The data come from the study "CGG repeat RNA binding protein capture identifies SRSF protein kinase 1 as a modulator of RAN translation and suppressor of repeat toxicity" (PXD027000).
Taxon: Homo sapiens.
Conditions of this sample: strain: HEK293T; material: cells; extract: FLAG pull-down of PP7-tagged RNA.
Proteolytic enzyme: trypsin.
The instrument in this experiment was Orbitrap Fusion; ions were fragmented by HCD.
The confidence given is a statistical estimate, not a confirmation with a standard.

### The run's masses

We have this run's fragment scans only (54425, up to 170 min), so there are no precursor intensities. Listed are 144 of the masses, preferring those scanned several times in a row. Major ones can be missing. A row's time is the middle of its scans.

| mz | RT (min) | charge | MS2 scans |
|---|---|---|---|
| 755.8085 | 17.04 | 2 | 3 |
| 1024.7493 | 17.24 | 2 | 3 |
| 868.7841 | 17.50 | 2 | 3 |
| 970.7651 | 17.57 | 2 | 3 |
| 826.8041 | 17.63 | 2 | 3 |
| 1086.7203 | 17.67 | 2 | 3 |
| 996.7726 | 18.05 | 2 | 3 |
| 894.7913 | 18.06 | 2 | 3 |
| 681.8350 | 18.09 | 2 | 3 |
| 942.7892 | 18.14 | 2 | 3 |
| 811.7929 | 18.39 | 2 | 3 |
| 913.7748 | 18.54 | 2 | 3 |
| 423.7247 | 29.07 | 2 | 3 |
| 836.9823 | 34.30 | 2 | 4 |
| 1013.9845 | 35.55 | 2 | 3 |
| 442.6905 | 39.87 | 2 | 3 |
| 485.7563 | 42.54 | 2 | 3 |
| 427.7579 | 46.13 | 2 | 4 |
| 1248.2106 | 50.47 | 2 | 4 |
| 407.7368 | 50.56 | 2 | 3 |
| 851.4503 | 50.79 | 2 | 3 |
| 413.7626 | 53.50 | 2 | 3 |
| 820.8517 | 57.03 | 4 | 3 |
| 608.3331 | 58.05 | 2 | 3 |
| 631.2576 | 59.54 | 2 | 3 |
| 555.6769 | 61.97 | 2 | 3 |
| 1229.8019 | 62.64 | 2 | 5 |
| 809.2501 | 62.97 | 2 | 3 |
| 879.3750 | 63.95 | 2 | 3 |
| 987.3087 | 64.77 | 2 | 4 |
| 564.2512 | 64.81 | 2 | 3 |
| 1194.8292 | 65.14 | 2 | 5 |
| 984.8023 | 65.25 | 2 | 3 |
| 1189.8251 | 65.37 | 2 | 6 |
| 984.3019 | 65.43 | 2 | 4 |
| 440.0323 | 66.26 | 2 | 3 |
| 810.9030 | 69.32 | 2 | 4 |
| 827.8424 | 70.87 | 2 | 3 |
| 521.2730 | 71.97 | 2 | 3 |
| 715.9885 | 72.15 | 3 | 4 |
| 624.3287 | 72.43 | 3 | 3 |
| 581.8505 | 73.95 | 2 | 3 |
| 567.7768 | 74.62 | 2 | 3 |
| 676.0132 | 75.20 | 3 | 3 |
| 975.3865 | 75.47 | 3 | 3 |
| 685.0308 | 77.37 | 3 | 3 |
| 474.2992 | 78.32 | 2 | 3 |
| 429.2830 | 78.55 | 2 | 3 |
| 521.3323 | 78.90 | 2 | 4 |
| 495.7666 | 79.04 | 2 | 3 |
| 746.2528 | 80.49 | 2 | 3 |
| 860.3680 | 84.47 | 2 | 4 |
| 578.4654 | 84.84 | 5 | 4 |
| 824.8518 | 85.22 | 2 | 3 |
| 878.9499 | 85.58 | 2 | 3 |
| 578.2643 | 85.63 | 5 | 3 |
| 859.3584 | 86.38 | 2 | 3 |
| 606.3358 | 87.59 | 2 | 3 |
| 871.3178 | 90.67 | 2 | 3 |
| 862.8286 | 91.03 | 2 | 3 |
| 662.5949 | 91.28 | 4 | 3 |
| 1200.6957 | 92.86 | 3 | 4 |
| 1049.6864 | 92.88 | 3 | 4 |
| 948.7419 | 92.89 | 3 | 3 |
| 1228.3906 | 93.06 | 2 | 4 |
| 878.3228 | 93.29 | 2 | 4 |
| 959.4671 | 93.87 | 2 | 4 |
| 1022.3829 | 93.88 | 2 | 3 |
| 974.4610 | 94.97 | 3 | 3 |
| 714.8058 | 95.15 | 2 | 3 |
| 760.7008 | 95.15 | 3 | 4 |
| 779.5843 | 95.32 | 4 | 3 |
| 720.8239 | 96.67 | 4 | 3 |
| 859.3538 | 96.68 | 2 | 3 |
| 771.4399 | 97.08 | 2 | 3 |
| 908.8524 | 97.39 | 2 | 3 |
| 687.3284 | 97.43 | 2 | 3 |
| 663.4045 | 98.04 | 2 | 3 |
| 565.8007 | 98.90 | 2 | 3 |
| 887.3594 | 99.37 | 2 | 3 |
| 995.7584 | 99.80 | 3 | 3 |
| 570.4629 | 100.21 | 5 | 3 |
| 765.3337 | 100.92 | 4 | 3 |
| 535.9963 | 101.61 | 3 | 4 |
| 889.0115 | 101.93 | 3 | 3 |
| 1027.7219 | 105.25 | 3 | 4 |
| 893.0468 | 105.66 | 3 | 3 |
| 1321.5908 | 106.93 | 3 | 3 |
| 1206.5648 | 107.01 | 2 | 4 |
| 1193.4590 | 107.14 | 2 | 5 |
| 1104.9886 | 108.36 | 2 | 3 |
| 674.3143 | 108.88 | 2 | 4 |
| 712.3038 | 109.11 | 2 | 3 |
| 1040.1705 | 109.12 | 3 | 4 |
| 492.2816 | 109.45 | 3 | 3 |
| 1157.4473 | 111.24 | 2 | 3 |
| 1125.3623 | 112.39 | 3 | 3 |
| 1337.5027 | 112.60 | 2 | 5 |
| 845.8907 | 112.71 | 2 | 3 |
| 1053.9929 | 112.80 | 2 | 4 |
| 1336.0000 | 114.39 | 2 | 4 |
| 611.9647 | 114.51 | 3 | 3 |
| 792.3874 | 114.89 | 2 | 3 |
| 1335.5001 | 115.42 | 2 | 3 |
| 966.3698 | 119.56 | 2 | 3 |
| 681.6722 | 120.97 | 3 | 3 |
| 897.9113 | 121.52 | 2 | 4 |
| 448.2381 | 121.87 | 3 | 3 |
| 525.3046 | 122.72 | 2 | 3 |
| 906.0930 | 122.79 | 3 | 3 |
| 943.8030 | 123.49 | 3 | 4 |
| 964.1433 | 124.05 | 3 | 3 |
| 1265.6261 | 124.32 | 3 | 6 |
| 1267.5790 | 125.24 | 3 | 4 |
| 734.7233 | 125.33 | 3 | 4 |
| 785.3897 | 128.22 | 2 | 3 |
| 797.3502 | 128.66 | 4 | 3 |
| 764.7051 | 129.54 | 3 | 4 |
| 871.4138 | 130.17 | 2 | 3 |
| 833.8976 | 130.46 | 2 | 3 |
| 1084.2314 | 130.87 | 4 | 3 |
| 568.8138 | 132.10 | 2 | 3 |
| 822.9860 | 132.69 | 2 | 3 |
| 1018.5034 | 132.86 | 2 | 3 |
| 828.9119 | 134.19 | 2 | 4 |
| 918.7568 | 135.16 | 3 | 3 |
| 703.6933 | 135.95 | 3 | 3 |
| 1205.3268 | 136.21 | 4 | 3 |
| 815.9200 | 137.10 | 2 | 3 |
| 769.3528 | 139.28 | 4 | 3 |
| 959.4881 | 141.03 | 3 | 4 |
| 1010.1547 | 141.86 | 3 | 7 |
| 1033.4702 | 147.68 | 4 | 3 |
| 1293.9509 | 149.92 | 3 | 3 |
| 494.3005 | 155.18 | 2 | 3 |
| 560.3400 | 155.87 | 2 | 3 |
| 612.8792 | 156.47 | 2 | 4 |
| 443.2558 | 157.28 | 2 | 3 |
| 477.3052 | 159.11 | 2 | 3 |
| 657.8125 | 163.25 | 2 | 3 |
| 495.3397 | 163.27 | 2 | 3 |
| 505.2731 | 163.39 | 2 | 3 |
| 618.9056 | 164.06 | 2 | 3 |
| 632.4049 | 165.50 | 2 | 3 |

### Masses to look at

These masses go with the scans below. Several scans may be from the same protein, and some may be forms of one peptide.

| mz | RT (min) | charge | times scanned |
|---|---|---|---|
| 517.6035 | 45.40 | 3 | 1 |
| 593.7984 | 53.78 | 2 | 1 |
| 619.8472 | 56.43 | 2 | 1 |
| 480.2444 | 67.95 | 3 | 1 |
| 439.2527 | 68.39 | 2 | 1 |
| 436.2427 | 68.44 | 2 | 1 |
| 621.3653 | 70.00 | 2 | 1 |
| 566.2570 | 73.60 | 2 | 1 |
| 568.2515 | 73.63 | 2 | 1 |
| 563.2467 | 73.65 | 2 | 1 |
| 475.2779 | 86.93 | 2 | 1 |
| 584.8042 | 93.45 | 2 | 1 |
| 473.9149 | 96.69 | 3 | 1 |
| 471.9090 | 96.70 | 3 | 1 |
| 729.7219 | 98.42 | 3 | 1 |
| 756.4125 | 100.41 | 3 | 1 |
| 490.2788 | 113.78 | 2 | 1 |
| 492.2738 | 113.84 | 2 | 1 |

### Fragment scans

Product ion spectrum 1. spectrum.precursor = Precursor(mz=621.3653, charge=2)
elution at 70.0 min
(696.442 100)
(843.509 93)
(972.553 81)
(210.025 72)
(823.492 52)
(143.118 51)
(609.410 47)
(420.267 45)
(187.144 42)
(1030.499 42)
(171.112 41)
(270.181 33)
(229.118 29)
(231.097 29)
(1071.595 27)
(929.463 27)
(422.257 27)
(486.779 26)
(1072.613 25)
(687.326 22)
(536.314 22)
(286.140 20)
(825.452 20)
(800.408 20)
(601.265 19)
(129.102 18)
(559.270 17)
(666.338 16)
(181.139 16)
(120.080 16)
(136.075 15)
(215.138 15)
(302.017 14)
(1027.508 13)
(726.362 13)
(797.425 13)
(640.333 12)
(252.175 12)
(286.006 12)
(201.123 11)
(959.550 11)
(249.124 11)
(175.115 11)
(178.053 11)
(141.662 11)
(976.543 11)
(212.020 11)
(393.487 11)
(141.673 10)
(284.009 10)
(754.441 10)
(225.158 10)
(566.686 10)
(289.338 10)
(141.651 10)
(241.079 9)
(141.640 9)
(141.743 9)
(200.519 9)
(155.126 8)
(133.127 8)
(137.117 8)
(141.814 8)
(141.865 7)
Peptide call: GIVEFSGK(+4)PAAR(+6) (confidence 99%)
Source protein: Non-POU domain-containing octamer-binding protein (NONO, Q15233)
Assignments: 120.080 = imm F, 143.118 = a2, 171.112 = b2, 181.139 = y1, 201.123 = int VE-CO, 229.118 = int VE, 252.175 = y2, 270.181 = b3, 420.267 = y4, 422.257 = y8++, 486.779 = y9++, 536.314 = y10++, 609.410 = y6, 696.442 = y7, 843.509 = y8, 972.553 = y9

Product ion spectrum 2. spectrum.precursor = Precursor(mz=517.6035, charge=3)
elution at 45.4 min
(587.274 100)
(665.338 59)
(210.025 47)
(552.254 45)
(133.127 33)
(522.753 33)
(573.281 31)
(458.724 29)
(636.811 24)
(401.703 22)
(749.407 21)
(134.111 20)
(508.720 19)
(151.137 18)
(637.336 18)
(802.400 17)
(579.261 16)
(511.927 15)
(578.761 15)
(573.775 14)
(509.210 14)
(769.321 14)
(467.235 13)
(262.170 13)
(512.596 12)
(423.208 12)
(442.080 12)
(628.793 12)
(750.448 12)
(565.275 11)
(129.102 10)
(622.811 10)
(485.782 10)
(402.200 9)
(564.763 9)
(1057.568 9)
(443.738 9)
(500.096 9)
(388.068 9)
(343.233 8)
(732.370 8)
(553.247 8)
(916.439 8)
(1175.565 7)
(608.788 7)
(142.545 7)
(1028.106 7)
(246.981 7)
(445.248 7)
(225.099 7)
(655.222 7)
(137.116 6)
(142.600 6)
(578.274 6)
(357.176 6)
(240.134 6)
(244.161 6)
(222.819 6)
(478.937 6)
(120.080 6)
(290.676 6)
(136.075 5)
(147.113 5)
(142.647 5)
Peptide call: R(+6)MEELHNQEVQK(+4) (confidence 99%)
Source protein: Non-POU domain-containing octamer-binding protein (NONO, Q15233)
Assignments: 133.127 = y1-H2O, 134.111 = y1-NH3, 151.137 = y1, 262.170 = y2-NH3, 357.176 = int QEV, 401.703 = b6++, 423.208 = b3, 443.738 = y7++, 458.724 = b7++, 509.210 = int HNQE, 511.927 = precursor-NH3+++, 522.753 = b8++, 552.254 = b4, 578.274 = b9-H2O++, 578.761 = b9-NH3++, 579.261 = b9-NH3++ iso1, 587.274 = b9++, 636.811 = b10++, 665.338 = b5, 749.407 = y6, 802.400 = b6, 916.439 = b7

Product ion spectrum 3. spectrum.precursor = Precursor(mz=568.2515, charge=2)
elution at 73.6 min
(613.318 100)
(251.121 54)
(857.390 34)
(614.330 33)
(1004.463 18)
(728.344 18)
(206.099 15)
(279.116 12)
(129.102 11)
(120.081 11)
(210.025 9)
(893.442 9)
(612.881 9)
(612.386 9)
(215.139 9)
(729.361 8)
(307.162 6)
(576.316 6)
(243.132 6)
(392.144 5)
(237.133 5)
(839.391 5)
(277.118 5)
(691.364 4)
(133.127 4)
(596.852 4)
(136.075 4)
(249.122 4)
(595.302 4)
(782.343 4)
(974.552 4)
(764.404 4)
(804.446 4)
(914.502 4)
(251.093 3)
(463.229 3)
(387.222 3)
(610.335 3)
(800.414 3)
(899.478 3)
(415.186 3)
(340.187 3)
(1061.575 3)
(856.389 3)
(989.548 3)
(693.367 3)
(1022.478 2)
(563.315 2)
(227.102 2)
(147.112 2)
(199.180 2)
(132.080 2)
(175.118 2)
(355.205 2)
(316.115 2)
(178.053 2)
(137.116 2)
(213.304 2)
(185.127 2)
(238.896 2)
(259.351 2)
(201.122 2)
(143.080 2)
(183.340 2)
Peptide call: MFEDPETTR(+10) (confidence 99%)
Source protein: Eukaryotic translation initiation factor 3 subunit E (EIF3E, P60228)
Assignments: 120.081 = imm F, 185.127 = y1, 227.102 = int PE, 249.122 = int FE-CO, 251.121 = a2, 277.118 = int FE, 279.116 = b2, 307.162 = y5++, 387.222 = y3, 392.144 = int FED, 595.302 = y5-H2O, 613.318 = y5, 728.344 = y6, 857.390 = y7, 1004.463 = y8

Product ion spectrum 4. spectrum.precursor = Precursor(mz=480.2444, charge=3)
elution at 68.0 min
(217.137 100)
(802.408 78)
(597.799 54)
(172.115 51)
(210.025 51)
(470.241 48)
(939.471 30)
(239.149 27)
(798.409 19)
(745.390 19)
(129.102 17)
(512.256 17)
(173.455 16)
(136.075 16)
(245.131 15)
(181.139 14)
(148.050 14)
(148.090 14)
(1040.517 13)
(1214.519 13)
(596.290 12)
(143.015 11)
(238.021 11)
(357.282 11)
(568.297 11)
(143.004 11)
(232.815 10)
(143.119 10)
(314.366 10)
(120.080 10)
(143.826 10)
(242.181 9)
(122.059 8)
Peptide call: MIGPTHGQMTVTR(+10) (confidence 85%) / another sequence or form (confidence 15%)
Source protein: Tyrosine-protein kinase JAK1 (JAK1, P23458)
Assignments: 217.137 = a2, 245.131 = b2, 470.241 = y8++, 597.799 = y11++, 745.390 = y6, 802.408 = y7, 939.471 = y8, 1040.517 = y9

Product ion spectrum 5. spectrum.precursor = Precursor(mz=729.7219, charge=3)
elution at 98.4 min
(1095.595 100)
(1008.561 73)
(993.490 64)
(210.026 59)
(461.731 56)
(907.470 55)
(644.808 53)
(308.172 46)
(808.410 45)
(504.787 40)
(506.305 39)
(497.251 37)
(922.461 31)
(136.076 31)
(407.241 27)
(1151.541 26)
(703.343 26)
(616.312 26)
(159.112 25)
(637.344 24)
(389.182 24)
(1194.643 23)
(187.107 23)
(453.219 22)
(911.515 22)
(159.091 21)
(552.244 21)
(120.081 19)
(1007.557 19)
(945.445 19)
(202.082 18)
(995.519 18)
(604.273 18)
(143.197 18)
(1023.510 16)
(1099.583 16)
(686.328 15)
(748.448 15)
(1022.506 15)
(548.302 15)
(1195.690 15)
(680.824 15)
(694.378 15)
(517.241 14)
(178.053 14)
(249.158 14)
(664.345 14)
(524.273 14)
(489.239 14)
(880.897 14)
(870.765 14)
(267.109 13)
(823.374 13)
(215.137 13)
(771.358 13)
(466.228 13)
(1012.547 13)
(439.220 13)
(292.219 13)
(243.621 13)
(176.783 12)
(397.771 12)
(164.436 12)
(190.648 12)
Peptide call: LGHVVMGNNAVSPYQQVIEK(+4) (confidence 99%)
Source protein: Eukaryotic translation initiation factor 3 subunit E (EIF3E, P60228)
Assignments: 136.076 = imm Y, 159.112 = int VS-CO, 187.107 = int VS, 308.172 = b3, 389.182 = int PYQ, 407.241 = b4, 453.219 = b9-NH3++, 461.731 = b9++, 497.251 = b10++, 504.787 = y8++, 506.305 = b5, 517.241 = int PYQQ, 548.302 = y9++, 616.312 = int PYQQV, 637.344 = b6, 694.378 = b7, 748.448 = y6, 808.410 = b8, 911.515 = y7, 922.461 = b9, 993.490 = b10, 1008.561 = y8, 1095.595 = y9, 1194.643 = y10

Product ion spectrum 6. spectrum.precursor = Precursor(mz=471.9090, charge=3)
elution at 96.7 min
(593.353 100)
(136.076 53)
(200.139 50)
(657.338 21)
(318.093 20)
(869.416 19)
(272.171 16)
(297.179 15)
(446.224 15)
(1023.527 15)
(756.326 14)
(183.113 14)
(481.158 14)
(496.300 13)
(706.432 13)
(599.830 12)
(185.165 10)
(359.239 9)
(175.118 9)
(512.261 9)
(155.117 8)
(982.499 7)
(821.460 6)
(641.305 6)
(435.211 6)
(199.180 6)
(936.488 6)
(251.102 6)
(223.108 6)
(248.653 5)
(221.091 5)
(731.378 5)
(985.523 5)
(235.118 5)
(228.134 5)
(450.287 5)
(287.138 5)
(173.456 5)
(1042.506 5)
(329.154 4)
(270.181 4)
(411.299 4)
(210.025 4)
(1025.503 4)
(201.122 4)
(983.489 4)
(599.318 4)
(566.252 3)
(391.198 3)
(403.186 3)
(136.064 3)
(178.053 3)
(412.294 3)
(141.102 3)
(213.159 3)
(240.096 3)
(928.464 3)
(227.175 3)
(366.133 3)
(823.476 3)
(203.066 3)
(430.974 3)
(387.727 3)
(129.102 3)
Peptide call: NLYSDDIPHALR (confidence 99%)
Source protein: Eukaryotic translation initiation factor 3 subunit E (EIF3E, P60228)
Assignments: 136.076 = imm Y, 175.118 = y1, 200.139 = a2, 203.066 = int SD, 223.108 = int YS-CO, 228.134 = b2, 235.118 = int PH, 248.653 = y4++, 251.102 = int YS, 297.179 = y5++, 318.093 = int SDD, 359.239 = y3, 391.198 = b3, 481.158 = int YSDD, 496.300 = y4, 512.261 = y9++, 593.353 = y5, 706.432 = y6, 821.460 = y7, 936.488 = y8, 1023.527 = y9

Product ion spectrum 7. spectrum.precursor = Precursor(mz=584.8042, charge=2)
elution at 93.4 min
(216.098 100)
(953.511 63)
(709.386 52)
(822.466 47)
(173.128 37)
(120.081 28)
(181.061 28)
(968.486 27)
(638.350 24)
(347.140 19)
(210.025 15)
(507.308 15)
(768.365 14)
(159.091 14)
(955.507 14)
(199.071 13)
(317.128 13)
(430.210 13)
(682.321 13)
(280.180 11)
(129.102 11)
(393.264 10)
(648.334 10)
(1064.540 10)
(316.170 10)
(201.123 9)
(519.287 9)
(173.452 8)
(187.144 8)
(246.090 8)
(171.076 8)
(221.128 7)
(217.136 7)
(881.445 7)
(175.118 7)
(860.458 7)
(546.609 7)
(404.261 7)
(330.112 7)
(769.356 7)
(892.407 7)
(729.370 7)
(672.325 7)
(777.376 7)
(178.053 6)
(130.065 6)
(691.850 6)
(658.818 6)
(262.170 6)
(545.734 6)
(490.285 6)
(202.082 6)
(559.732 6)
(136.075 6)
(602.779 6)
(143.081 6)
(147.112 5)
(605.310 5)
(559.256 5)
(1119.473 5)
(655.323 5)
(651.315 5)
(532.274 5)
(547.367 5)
Peptide call: SQMLAMNIEK(+4) (confidence 99%)
Source protein: Eukaryotic translation initiation factor 3 subunit E (EIF3E, P60228)
Assignments: 199.071 = b2-NH3, 216.098 = b2, 246.090 = int MN, 262.170 = y2-H2O, 280.180 = y2, 316.170 = int MLA, 317.128 = int AMN, 330.112 = b3-NH3, 347.140 = b3, 393.264 = y3, 430.210 = int LAMN, 490.285 = y4-NH3, 507.308 = y4, 638.350 = y5, 709.386 = y6, 822.466 = y7, 953.511 = y8, 1064.540 = y9-NH3

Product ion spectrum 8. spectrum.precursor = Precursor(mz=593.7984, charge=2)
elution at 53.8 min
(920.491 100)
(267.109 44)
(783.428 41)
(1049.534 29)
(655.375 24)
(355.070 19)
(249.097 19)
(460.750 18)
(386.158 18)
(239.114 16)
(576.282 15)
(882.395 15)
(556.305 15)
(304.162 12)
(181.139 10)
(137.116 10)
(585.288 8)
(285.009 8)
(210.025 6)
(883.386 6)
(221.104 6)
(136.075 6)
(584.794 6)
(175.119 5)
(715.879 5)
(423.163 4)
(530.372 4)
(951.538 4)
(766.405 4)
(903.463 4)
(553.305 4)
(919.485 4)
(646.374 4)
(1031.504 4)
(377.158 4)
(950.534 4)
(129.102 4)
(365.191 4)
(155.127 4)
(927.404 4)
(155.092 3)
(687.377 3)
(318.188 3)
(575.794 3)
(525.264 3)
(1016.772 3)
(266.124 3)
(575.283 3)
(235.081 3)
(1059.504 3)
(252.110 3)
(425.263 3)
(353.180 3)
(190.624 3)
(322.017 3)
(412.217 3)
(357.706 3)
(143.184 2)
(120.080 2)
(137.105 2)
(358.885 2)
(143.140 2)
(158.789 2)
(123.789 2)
Peptide call: HEHQVMLMR(+6) (confidence 99%)
Source protein: Non-POU domain-containing octamer-binding protein (NONO, Q15233)
Assignments: 181.139 = y1, 239.114 = a2, 249.097 = b2-H2O, 266.124 = int HQ, 267.109 = b2, 365.191 = int HQV, 386.158 = b3-H2O, 425.263 = y3, 460.750 = y7++, 525.264 = y8++, 556.305 = y4, 584.794 = precursor-H2O++, 585.288 = precursor-NH3++, 655.375 = y5, 766.405 = y6-NH3, 783.428 = y6, 903.463 = y7-NH3, 920.491 = y7, 1031.504 = y8-H2O, 1049.534 = y8

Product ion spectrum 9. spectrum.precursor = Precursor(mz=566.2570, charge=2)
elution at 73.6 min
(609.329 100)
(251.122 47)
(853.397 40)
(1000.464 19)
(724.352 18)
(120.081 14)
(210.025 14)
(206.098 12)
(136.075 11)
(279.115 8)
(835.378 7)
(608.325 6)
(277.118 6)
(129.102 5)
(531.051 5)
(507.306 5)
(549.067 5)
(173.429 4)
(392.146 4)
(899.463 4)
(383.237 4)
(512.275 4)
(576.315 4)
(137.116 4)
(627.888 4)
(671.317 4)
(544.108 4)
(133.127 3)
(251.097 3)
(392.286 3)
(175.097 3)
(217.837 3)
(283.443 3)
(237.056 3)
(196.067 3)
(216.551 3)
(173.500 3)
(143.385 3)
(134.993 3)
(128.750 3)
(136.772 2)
Relative to scan 3, the neutral mass is about 3.99 Da lighter. Recurring here: scan 3's b2. Moved by the same mass: that scan's y3 to 383.237, y5 to 609.329, y6 to 724.352, y7 to 853.397, y8 to 1000.464.
Peptide call: MFEDPETTR(+6) (confidence 99%)
Source protein: Eukaryotic translation initiation factor 3 subunit E (EIF3E, P60228)
Assignments: 120.081 = imm F, 251.122 = a2, 277.118 = int FE, 279.115 = b2, 383.237 = y3, 392.146 = int FED, 512.275 = y4, 609.329 = y5, 724.352 = y6, 853.397 = y7, 1000.464 = y8

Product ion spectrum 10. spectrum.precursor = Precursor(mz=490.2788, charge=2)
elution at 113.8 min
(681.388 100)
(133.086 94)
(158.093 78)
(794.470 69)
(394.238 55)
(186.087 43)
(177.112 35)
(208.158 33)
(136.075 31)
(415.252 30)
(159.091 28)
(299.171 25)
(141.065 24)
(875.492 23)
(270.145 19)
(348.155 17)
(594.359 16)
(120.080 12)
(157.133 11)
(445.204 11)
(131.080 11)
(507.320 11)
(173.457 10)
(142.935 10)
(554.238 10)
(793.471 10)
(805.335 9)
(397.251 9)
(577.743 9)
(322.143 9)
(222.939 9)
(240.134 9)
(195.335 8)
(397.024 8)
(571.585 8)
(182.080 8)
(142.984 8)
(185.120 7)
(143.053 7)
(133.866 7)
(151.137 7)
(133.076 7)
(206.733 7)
Peptide call: NALSSLWGK(+4) (confidence 99%)
Source protein: Eukaryotic translation initiation factor 3 subunit E (EIF3E, P60228)
Assignments: 151.137 = y1, 158.093 = a2, 159.091 = imm W, 186.087 = b2, 208.158 = y2, 299.171 = b3, 394.238 = y3, 507.320 = y4, 594.359 = y5, 681.388 = y6, 794.470 = y7

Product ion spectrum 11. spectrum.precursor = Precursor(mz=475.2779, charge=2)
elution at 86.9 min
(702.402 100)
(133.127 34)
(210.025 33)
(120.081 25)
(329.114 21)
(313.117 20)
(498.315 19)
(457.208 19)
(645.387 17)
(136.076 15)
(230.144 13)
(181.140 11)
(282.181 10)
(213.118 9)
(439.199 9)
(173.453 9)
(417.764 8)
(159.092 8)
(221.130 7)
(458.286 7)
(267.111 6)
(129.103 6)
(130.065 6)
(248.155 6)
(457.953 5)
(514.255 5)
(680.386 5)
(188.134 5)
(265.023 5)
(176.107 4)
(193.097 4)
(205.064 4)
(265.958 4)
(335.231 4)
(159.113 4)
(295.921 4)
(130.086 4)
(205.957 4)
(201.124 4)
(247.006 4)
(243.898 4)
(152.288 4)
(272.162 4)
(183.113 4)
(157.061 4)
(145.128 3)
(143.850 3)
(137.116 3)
Peptide call: DK(+4)GFGFIR(+6) (confidence 99%)
Source protein: Non-POU domain-containing octamer-binding protein (NONO, Q15233)
Assignments: 120.081 = imm F, 181.140 = y1, 230.144 = b2-H2O, 248.155 = b2, 417.764 = y7++, 498.315 = y4, 645.387 = y5, 702.402 = y6

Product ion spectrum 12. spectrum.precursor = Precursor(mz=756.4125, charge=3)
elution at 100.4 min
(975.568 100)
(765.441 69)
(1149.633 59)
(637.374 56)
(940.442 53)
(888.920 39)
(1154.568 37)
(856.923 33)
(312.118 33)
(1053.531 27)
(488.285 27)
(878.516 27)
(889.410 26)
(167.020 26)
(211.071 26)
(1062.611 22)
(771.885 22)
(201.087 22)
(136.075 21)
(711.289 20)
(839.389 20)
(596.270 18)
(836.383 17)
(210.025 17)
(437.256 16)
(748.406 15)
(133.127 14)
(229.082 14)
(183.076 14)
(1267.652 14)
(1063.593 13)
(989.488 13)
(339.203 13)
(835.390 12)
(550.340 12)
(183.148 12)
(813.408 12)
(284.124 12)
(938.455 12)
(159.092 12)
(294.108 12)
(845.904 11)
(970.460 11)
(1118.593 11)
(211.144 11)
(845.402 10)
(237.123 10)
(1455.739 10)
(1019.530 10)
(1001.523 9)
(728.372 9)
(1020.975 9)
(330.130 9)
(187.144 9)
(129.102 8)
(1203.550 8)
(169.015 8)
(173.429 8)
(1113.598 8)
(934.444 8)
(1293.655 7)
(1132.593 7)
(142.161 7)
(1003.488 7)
Peptide call: LK(+4)ETIDNNSVSSPLQSLQQR(+6) (confidence 90%)
Source protein: Eukaryotic translation initiation factor 3 subunit E (EIF3E, P60228)
Assignments: 339.203 = int PLQ, 437.256 = y3, 488.285 = y8++, 550.340 = y4, 637.374 = y5, 748.406 = y6-NH3, 878.516 = y7, 975.568 = y8, 1001.523 = b9-H2O, 1019.530 = b9, 1118.593 = b10, 1149.633 = y10

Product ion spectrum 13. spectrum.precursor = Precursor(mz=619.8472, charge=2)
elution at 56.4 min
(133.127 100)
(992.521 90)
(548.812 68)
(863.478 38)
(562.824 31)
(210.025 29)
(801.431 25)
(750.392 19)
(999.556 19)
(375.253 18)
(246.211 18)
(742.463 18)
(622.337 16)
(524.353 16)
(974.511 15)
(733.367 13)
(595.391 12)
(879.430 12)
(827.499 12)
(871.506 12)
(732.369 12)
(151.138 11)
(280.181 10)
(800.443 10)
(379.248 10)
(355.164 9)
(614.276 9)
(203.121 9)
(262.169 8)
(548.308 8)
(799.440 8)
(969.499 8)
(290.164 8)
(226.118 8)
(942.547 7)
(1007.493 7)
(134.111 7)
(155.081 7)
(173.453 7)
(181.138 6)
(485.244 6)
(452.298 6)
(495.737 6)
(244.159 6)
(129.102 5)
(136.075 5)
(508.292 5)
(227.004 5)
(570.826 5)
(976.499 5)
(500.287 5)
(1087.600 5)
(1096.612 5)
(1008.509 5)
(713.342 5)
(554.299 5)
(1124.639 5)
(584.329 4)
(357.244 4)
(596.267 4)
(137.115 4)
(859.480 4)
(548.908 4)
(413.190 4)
Peptide call: AAPGAEFAPNK(+4)R(+6) (confidence 99%)
Source protein: Non-POU domain-containing octamer-binding protein (NONO, Q15233)
Assignments: 181.138 = y1, 500.287 = y9++, 524.353 = y4, 548.812 = y10++, 584.329 = y11++, 595.391 = y5, 742.463 = y6, 871.506 = y7, 942.547 = y8, 999.556 = y9, 1096.612 = y10

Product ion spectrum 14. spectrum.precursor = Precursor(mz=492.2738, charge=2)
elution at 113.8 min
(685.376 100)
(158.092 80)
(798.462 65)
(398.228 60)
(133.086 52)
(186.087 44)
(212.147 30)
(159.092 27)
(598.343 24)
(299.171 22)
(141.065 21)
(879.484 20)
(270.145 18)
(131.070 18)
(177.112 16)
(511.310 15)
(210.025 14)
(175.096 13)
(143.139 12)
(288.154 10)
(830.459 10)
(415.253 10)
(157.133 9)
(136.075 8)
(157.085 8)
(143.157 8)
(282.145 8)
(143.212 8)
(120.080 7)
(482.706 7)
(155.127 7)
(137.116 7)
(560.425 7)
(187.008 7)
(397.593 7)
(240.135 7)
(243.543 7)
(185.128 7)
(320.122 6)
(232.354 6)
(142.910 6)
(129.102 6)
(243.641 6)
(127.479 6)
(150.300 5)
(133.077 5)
Against scan 10, this peptide measures about 3.99 Da heavier. Recurring here: that scan's b2 and b3. Moved by the same mass: scan 10's y1 to 155.127, y2 to 212.147, y3 to 398.228, y4 to 511.310, y5 to 598.343.
Peptide call: NALSSLWGK(+8) (confidence 99%)
Source protein: Eukaryotic translation initiation factor 3 subunit E (EIF3E, P60228)
Assignments: 137.116 = y1-H2O, 155.127 = y1, 157.133 = int AL-CO, 158.092 = a2, 159.092 = imm W, 185.128 = int AL, 186.087 = b2, 212.147 = y2, 270.145 = int LSS-H2O, 282.145 = b3-NH3, 288.154 = int LSS, 299.171 = b3, 398.228 = y3, 511.310 = y4, 598.343 = y5, 685.376 = y6, 798.462 = y7

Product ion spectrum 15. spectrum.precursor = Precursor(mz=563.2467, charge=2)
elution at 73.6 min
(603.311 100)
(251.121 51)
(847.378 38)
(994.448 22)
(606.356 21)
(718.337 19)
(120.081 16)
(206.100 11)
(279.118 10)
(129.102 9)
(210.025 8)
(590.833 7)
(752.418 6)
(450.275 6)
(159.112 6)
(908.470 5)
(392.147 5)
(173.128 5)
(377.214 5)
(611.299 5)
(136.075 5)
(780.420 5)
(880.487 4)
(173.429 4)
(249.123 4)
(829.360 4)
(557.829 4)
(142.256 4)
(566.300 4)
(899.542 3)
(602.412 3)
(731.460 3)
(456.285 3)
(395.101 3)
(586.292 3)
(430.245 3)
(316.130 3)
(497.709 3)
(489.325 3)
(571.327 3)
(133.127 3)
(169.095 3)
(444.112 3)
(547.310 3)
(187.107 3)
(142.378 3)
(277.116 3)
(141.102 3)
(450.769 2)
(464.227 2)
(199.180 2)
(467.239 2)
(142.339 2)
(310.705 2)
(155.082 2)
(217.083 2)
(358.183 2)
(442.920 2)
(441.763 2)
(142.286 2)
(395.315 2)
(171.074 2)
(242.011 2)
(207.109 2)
Compared with scan 9, this peptide measures about 6.02 Da lighter. The peaks in common include that scan's b2. Moved by the same mass: scan 9's y3 to 377.214, y5 to 603.311, y6 to 718.337, y7 to 847.378, y8 to 994.448.
Peptide call: MFEDPETTR (confidence 99%)
Source protein: Eukaryotic translation initiation factor 3 subunit E (EIF3E, P60228)
Assignments: 120.081 = imm F, 249.123 = int FE-CO, 251.121 = a2, 277.116 = int FE, 279.118 = b2, 377.214 = y3, 392.147 = int FED, 603.311 = y5, 718.337 = y6, 847.378 = y7, 994.448 = y8

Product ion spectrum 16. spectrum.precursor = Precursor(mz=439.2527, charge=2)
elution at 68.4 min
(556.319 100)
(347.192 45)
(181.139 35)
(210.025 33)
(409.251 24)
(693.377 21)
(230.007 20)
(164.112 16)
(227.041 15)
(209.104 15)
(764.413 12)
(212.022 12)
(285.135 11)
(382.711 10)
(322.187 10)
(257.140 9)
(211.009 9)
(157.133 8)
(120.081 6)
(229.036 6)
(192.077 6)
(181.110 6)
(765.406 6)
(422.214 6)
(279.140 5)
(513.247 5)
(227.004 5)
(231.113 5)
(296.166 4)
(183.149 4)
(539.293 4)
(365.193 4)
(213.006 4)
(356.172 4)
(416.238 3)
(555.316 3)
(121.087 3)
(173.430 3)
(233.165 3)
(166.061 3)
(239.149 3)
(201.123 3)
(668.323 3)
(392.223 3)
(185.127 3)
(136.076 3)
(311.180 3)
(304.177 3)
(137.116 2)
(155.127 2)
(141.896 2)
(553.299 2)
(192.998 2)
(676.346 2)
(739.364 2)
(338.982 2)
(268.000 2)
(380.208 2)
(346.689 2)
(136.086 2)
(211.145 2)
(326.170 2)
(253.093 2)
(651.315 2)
Peptide call: IAHFLDR(+6) (confidence 99%)
Source protein: Eukaryotic translation initiation factor 3 subunit E (EIF3E, P60228)
Assignments: 120.081 = imm F, 157.133 = a2, 164.112 = y1-NH3, 181.110 = int AH-CO, 181.139 = y1, 185.127 = b2, 209.104 = int AH, 257.140 = int HF-CO, 279.140 = y2-NH3, 285.135 = int HF, 296.166 = y2, 304.177 = b3-H2O, 322.187 = b3, 347.192 = y5++, 356.172 = int AHF, 382.711 = y6++, 392.223 = y3-NH3, 409.251 = y3, 513.247 = int HFLD, 539.293 = y4-NH3, 556.319 = y4, 676.346 = y5-NH3, 693.377 = y5, 764.413 = y6

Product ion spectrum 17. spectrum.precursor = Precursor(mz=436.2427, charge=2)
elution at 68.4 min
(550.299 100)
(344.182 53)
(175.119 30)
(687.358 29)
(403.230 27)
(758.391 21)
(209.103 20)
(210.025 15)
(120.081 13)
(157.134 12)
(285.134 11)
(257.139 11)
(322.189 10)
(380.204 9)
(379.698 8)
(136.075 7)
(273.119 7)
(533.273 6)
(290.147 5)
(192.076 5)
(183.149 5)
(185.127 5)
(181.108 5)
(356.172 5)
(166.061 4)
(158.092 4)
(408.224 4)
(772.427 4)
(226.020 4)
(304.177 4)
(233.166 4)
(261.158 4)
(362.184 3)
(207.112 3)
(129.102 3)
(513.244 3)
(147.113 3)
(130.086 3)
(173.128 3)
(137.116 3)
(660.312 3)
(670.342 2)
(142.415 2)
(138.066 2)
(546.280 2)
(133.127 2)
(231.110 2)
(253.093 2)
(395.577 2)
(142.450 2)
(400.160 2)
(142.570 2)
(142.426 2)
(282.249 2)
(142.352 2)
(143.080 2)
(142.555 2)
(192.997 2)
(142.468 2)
Relative to scan 16, the neutral mass is about 6.02 Da lighter. Shared peaks include scan 16's b2 and b3. Shifted by that mass: scan 16's y1 to 175.119, y2 to 290.147, y3 to 403.230, y4 to 550.299, y5 to 687.358.
Peptide call: IAHFLDR (confidence 99%)
Source protein: Eukaryotic translation initiation factor 3 subunit E (EIF3E, P60228)
Assignments: 120.081 = imm F, 157.134 = a2, 158.092 = y1-NH3, 175.119 = y1, 181.108 = int AH-CO, 185.127 = b2, 209.103 = int AH, 233.166 = int FL-CO, 257.139 = int HF-CO, 261.158 = int FL, 273.119 = y2-NH3, 285.134 = int HF, 290.147 = y2, 304.177 = b3-H2O, 322.189 = b3, 344.182 = y5++, 356.172 = int AHF, 379.698 = y6++, 403.230 = y3, 513.244 = int HFLD, 533.273 = y4-NH3, 550.299 = y4, 687.358 = y5, 758.391 = y6

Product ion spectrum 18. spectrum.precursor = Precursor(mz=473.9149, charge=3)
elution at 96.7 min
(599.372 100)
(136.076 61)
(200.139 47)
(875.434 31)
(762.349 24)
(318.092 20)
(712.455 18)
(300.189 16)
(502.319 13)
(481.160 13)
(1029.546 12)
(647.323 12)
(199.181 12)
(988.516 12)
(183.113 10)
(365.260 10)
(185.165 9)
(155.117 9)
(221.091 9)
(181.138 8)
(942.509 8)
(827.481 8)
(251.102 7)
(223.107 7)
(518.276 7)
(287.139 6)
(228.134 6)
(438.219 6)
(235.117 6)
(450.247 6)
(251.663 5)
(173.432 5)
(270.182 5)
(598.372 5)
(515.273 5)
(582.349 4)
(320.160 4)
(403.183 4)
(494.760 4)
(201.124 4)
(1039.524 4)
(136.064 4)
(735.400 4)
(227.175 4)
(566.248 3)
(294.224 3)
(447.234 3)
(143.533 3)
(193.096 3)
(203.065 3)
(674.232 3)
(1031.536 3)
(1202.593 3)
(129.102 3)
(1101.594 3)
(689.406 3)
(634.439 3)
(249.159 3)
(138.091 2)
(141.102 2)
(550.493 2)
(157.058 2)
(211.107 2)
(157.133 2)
Compared with scan 6, this peptide measures about 6.02 Da heavier. The peaks in common include that scan's b2. Shifted by that mass, divided by the ion's charge: scan 6's y1 to 181.138, y3 to 365.260, y4 to 502.319, y4++ to 251.663, y5 to 599.372.
Peptide call: NLYSDDIPHALR(+6) (confidence 99%)
Source protein: Eukaryotic translation initiation factor 3 subunit E (EIF3E, P60228)
Assignments: 136.076 = imm Y, 181.138 = y1, 200.139 = a2, 203.065 = int SD, 211.107 = b2-NH3, 223.107 = int YS-CO, 228.134 = b2, 235.117 = int PH, 251.102 = int YS, 251.663 = y4++, 294.224 = y2, 300.189 = y5++, 318.092 = int SDD, 365.260 = y3, 502.319 = y4, 515.273 = y9++, 582.349 = y5-NH3, 599.372 = y5, 712.455 = y6, 827.481 = y7, 942.509 = y8, 1029.546 = y9

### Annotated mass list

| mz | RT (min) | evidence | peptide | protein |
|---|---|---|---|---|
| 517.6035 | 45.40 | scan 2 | R(+6)MEELHNQEVQK(+4) | NONO |
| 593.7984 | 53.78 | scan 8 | HEHQVMLMR(+6) | NONO |
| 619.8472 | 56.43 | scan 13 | AAPGAEFAPNK(+4)R(+6) | NONO |
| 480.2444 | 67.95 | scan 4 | MIGPTHGQMTVTR(+10) | JAK1 |
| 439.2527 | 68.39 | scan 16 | IAHFLDR(+6) | EIF3E |
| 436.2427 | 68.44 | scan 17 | IAHFLDR | EIF3E |
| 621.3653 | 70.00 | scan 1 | GIVEFSGK(+4)PAAR(+6) | NONO |
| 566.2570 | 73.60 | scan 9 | MFEDPETTR(+6) | EIF3E |
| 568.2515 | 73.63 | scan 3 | MFEDPETTR(+10) | EIF3E |
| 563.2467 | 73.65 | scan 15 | MFEDPETTR | EIF3E |
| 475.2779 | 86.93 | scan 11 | DK(+4)GFGFIR(+6) | NONO |
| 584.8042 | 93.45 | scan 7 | SQMLAMNIEK(+4) | EIF3E |
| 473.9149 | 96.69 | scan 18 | NLYSDDIPHALR(+6) | EIF3E |
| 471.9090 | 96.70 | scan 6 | NLYSDDIPHALR | EIF3E |
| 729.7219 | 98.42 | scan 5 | LGHVVMGNNAVSPYQQVIEK(+4) | EIF3E |
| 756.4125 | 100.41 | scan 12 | LK(+4)ETIDNNSVSSPLQSLQQR(+6) | EIF3E |
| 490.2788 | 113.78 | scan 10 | NALSSLWGK(+4) | EIF3E |
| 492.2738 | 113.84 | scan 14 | NALSSLWGK(+8) | EIF3E |

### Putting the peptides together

- Scans 1, 2, 8, 11 and 13: 5 peptides of Non-POU domain-containing octamer-binding protein (NONO, Q15233). These scans cover residues 108-115, 191-202, 305-313, 325-336 and 457-468 of its 471 residues.
- Scans 3, 5, 6, 7, 9, 10, 12, 14, 15, 16, 17 and 18: 7 peptides of Eukaryotic translation initiation factor 3 subunit E (EIF3E, P60228). These scans cover residues 10-16, 60-71, 94-102, 164-172, 192-211, 388-407 and 415-424 of its 445 residues.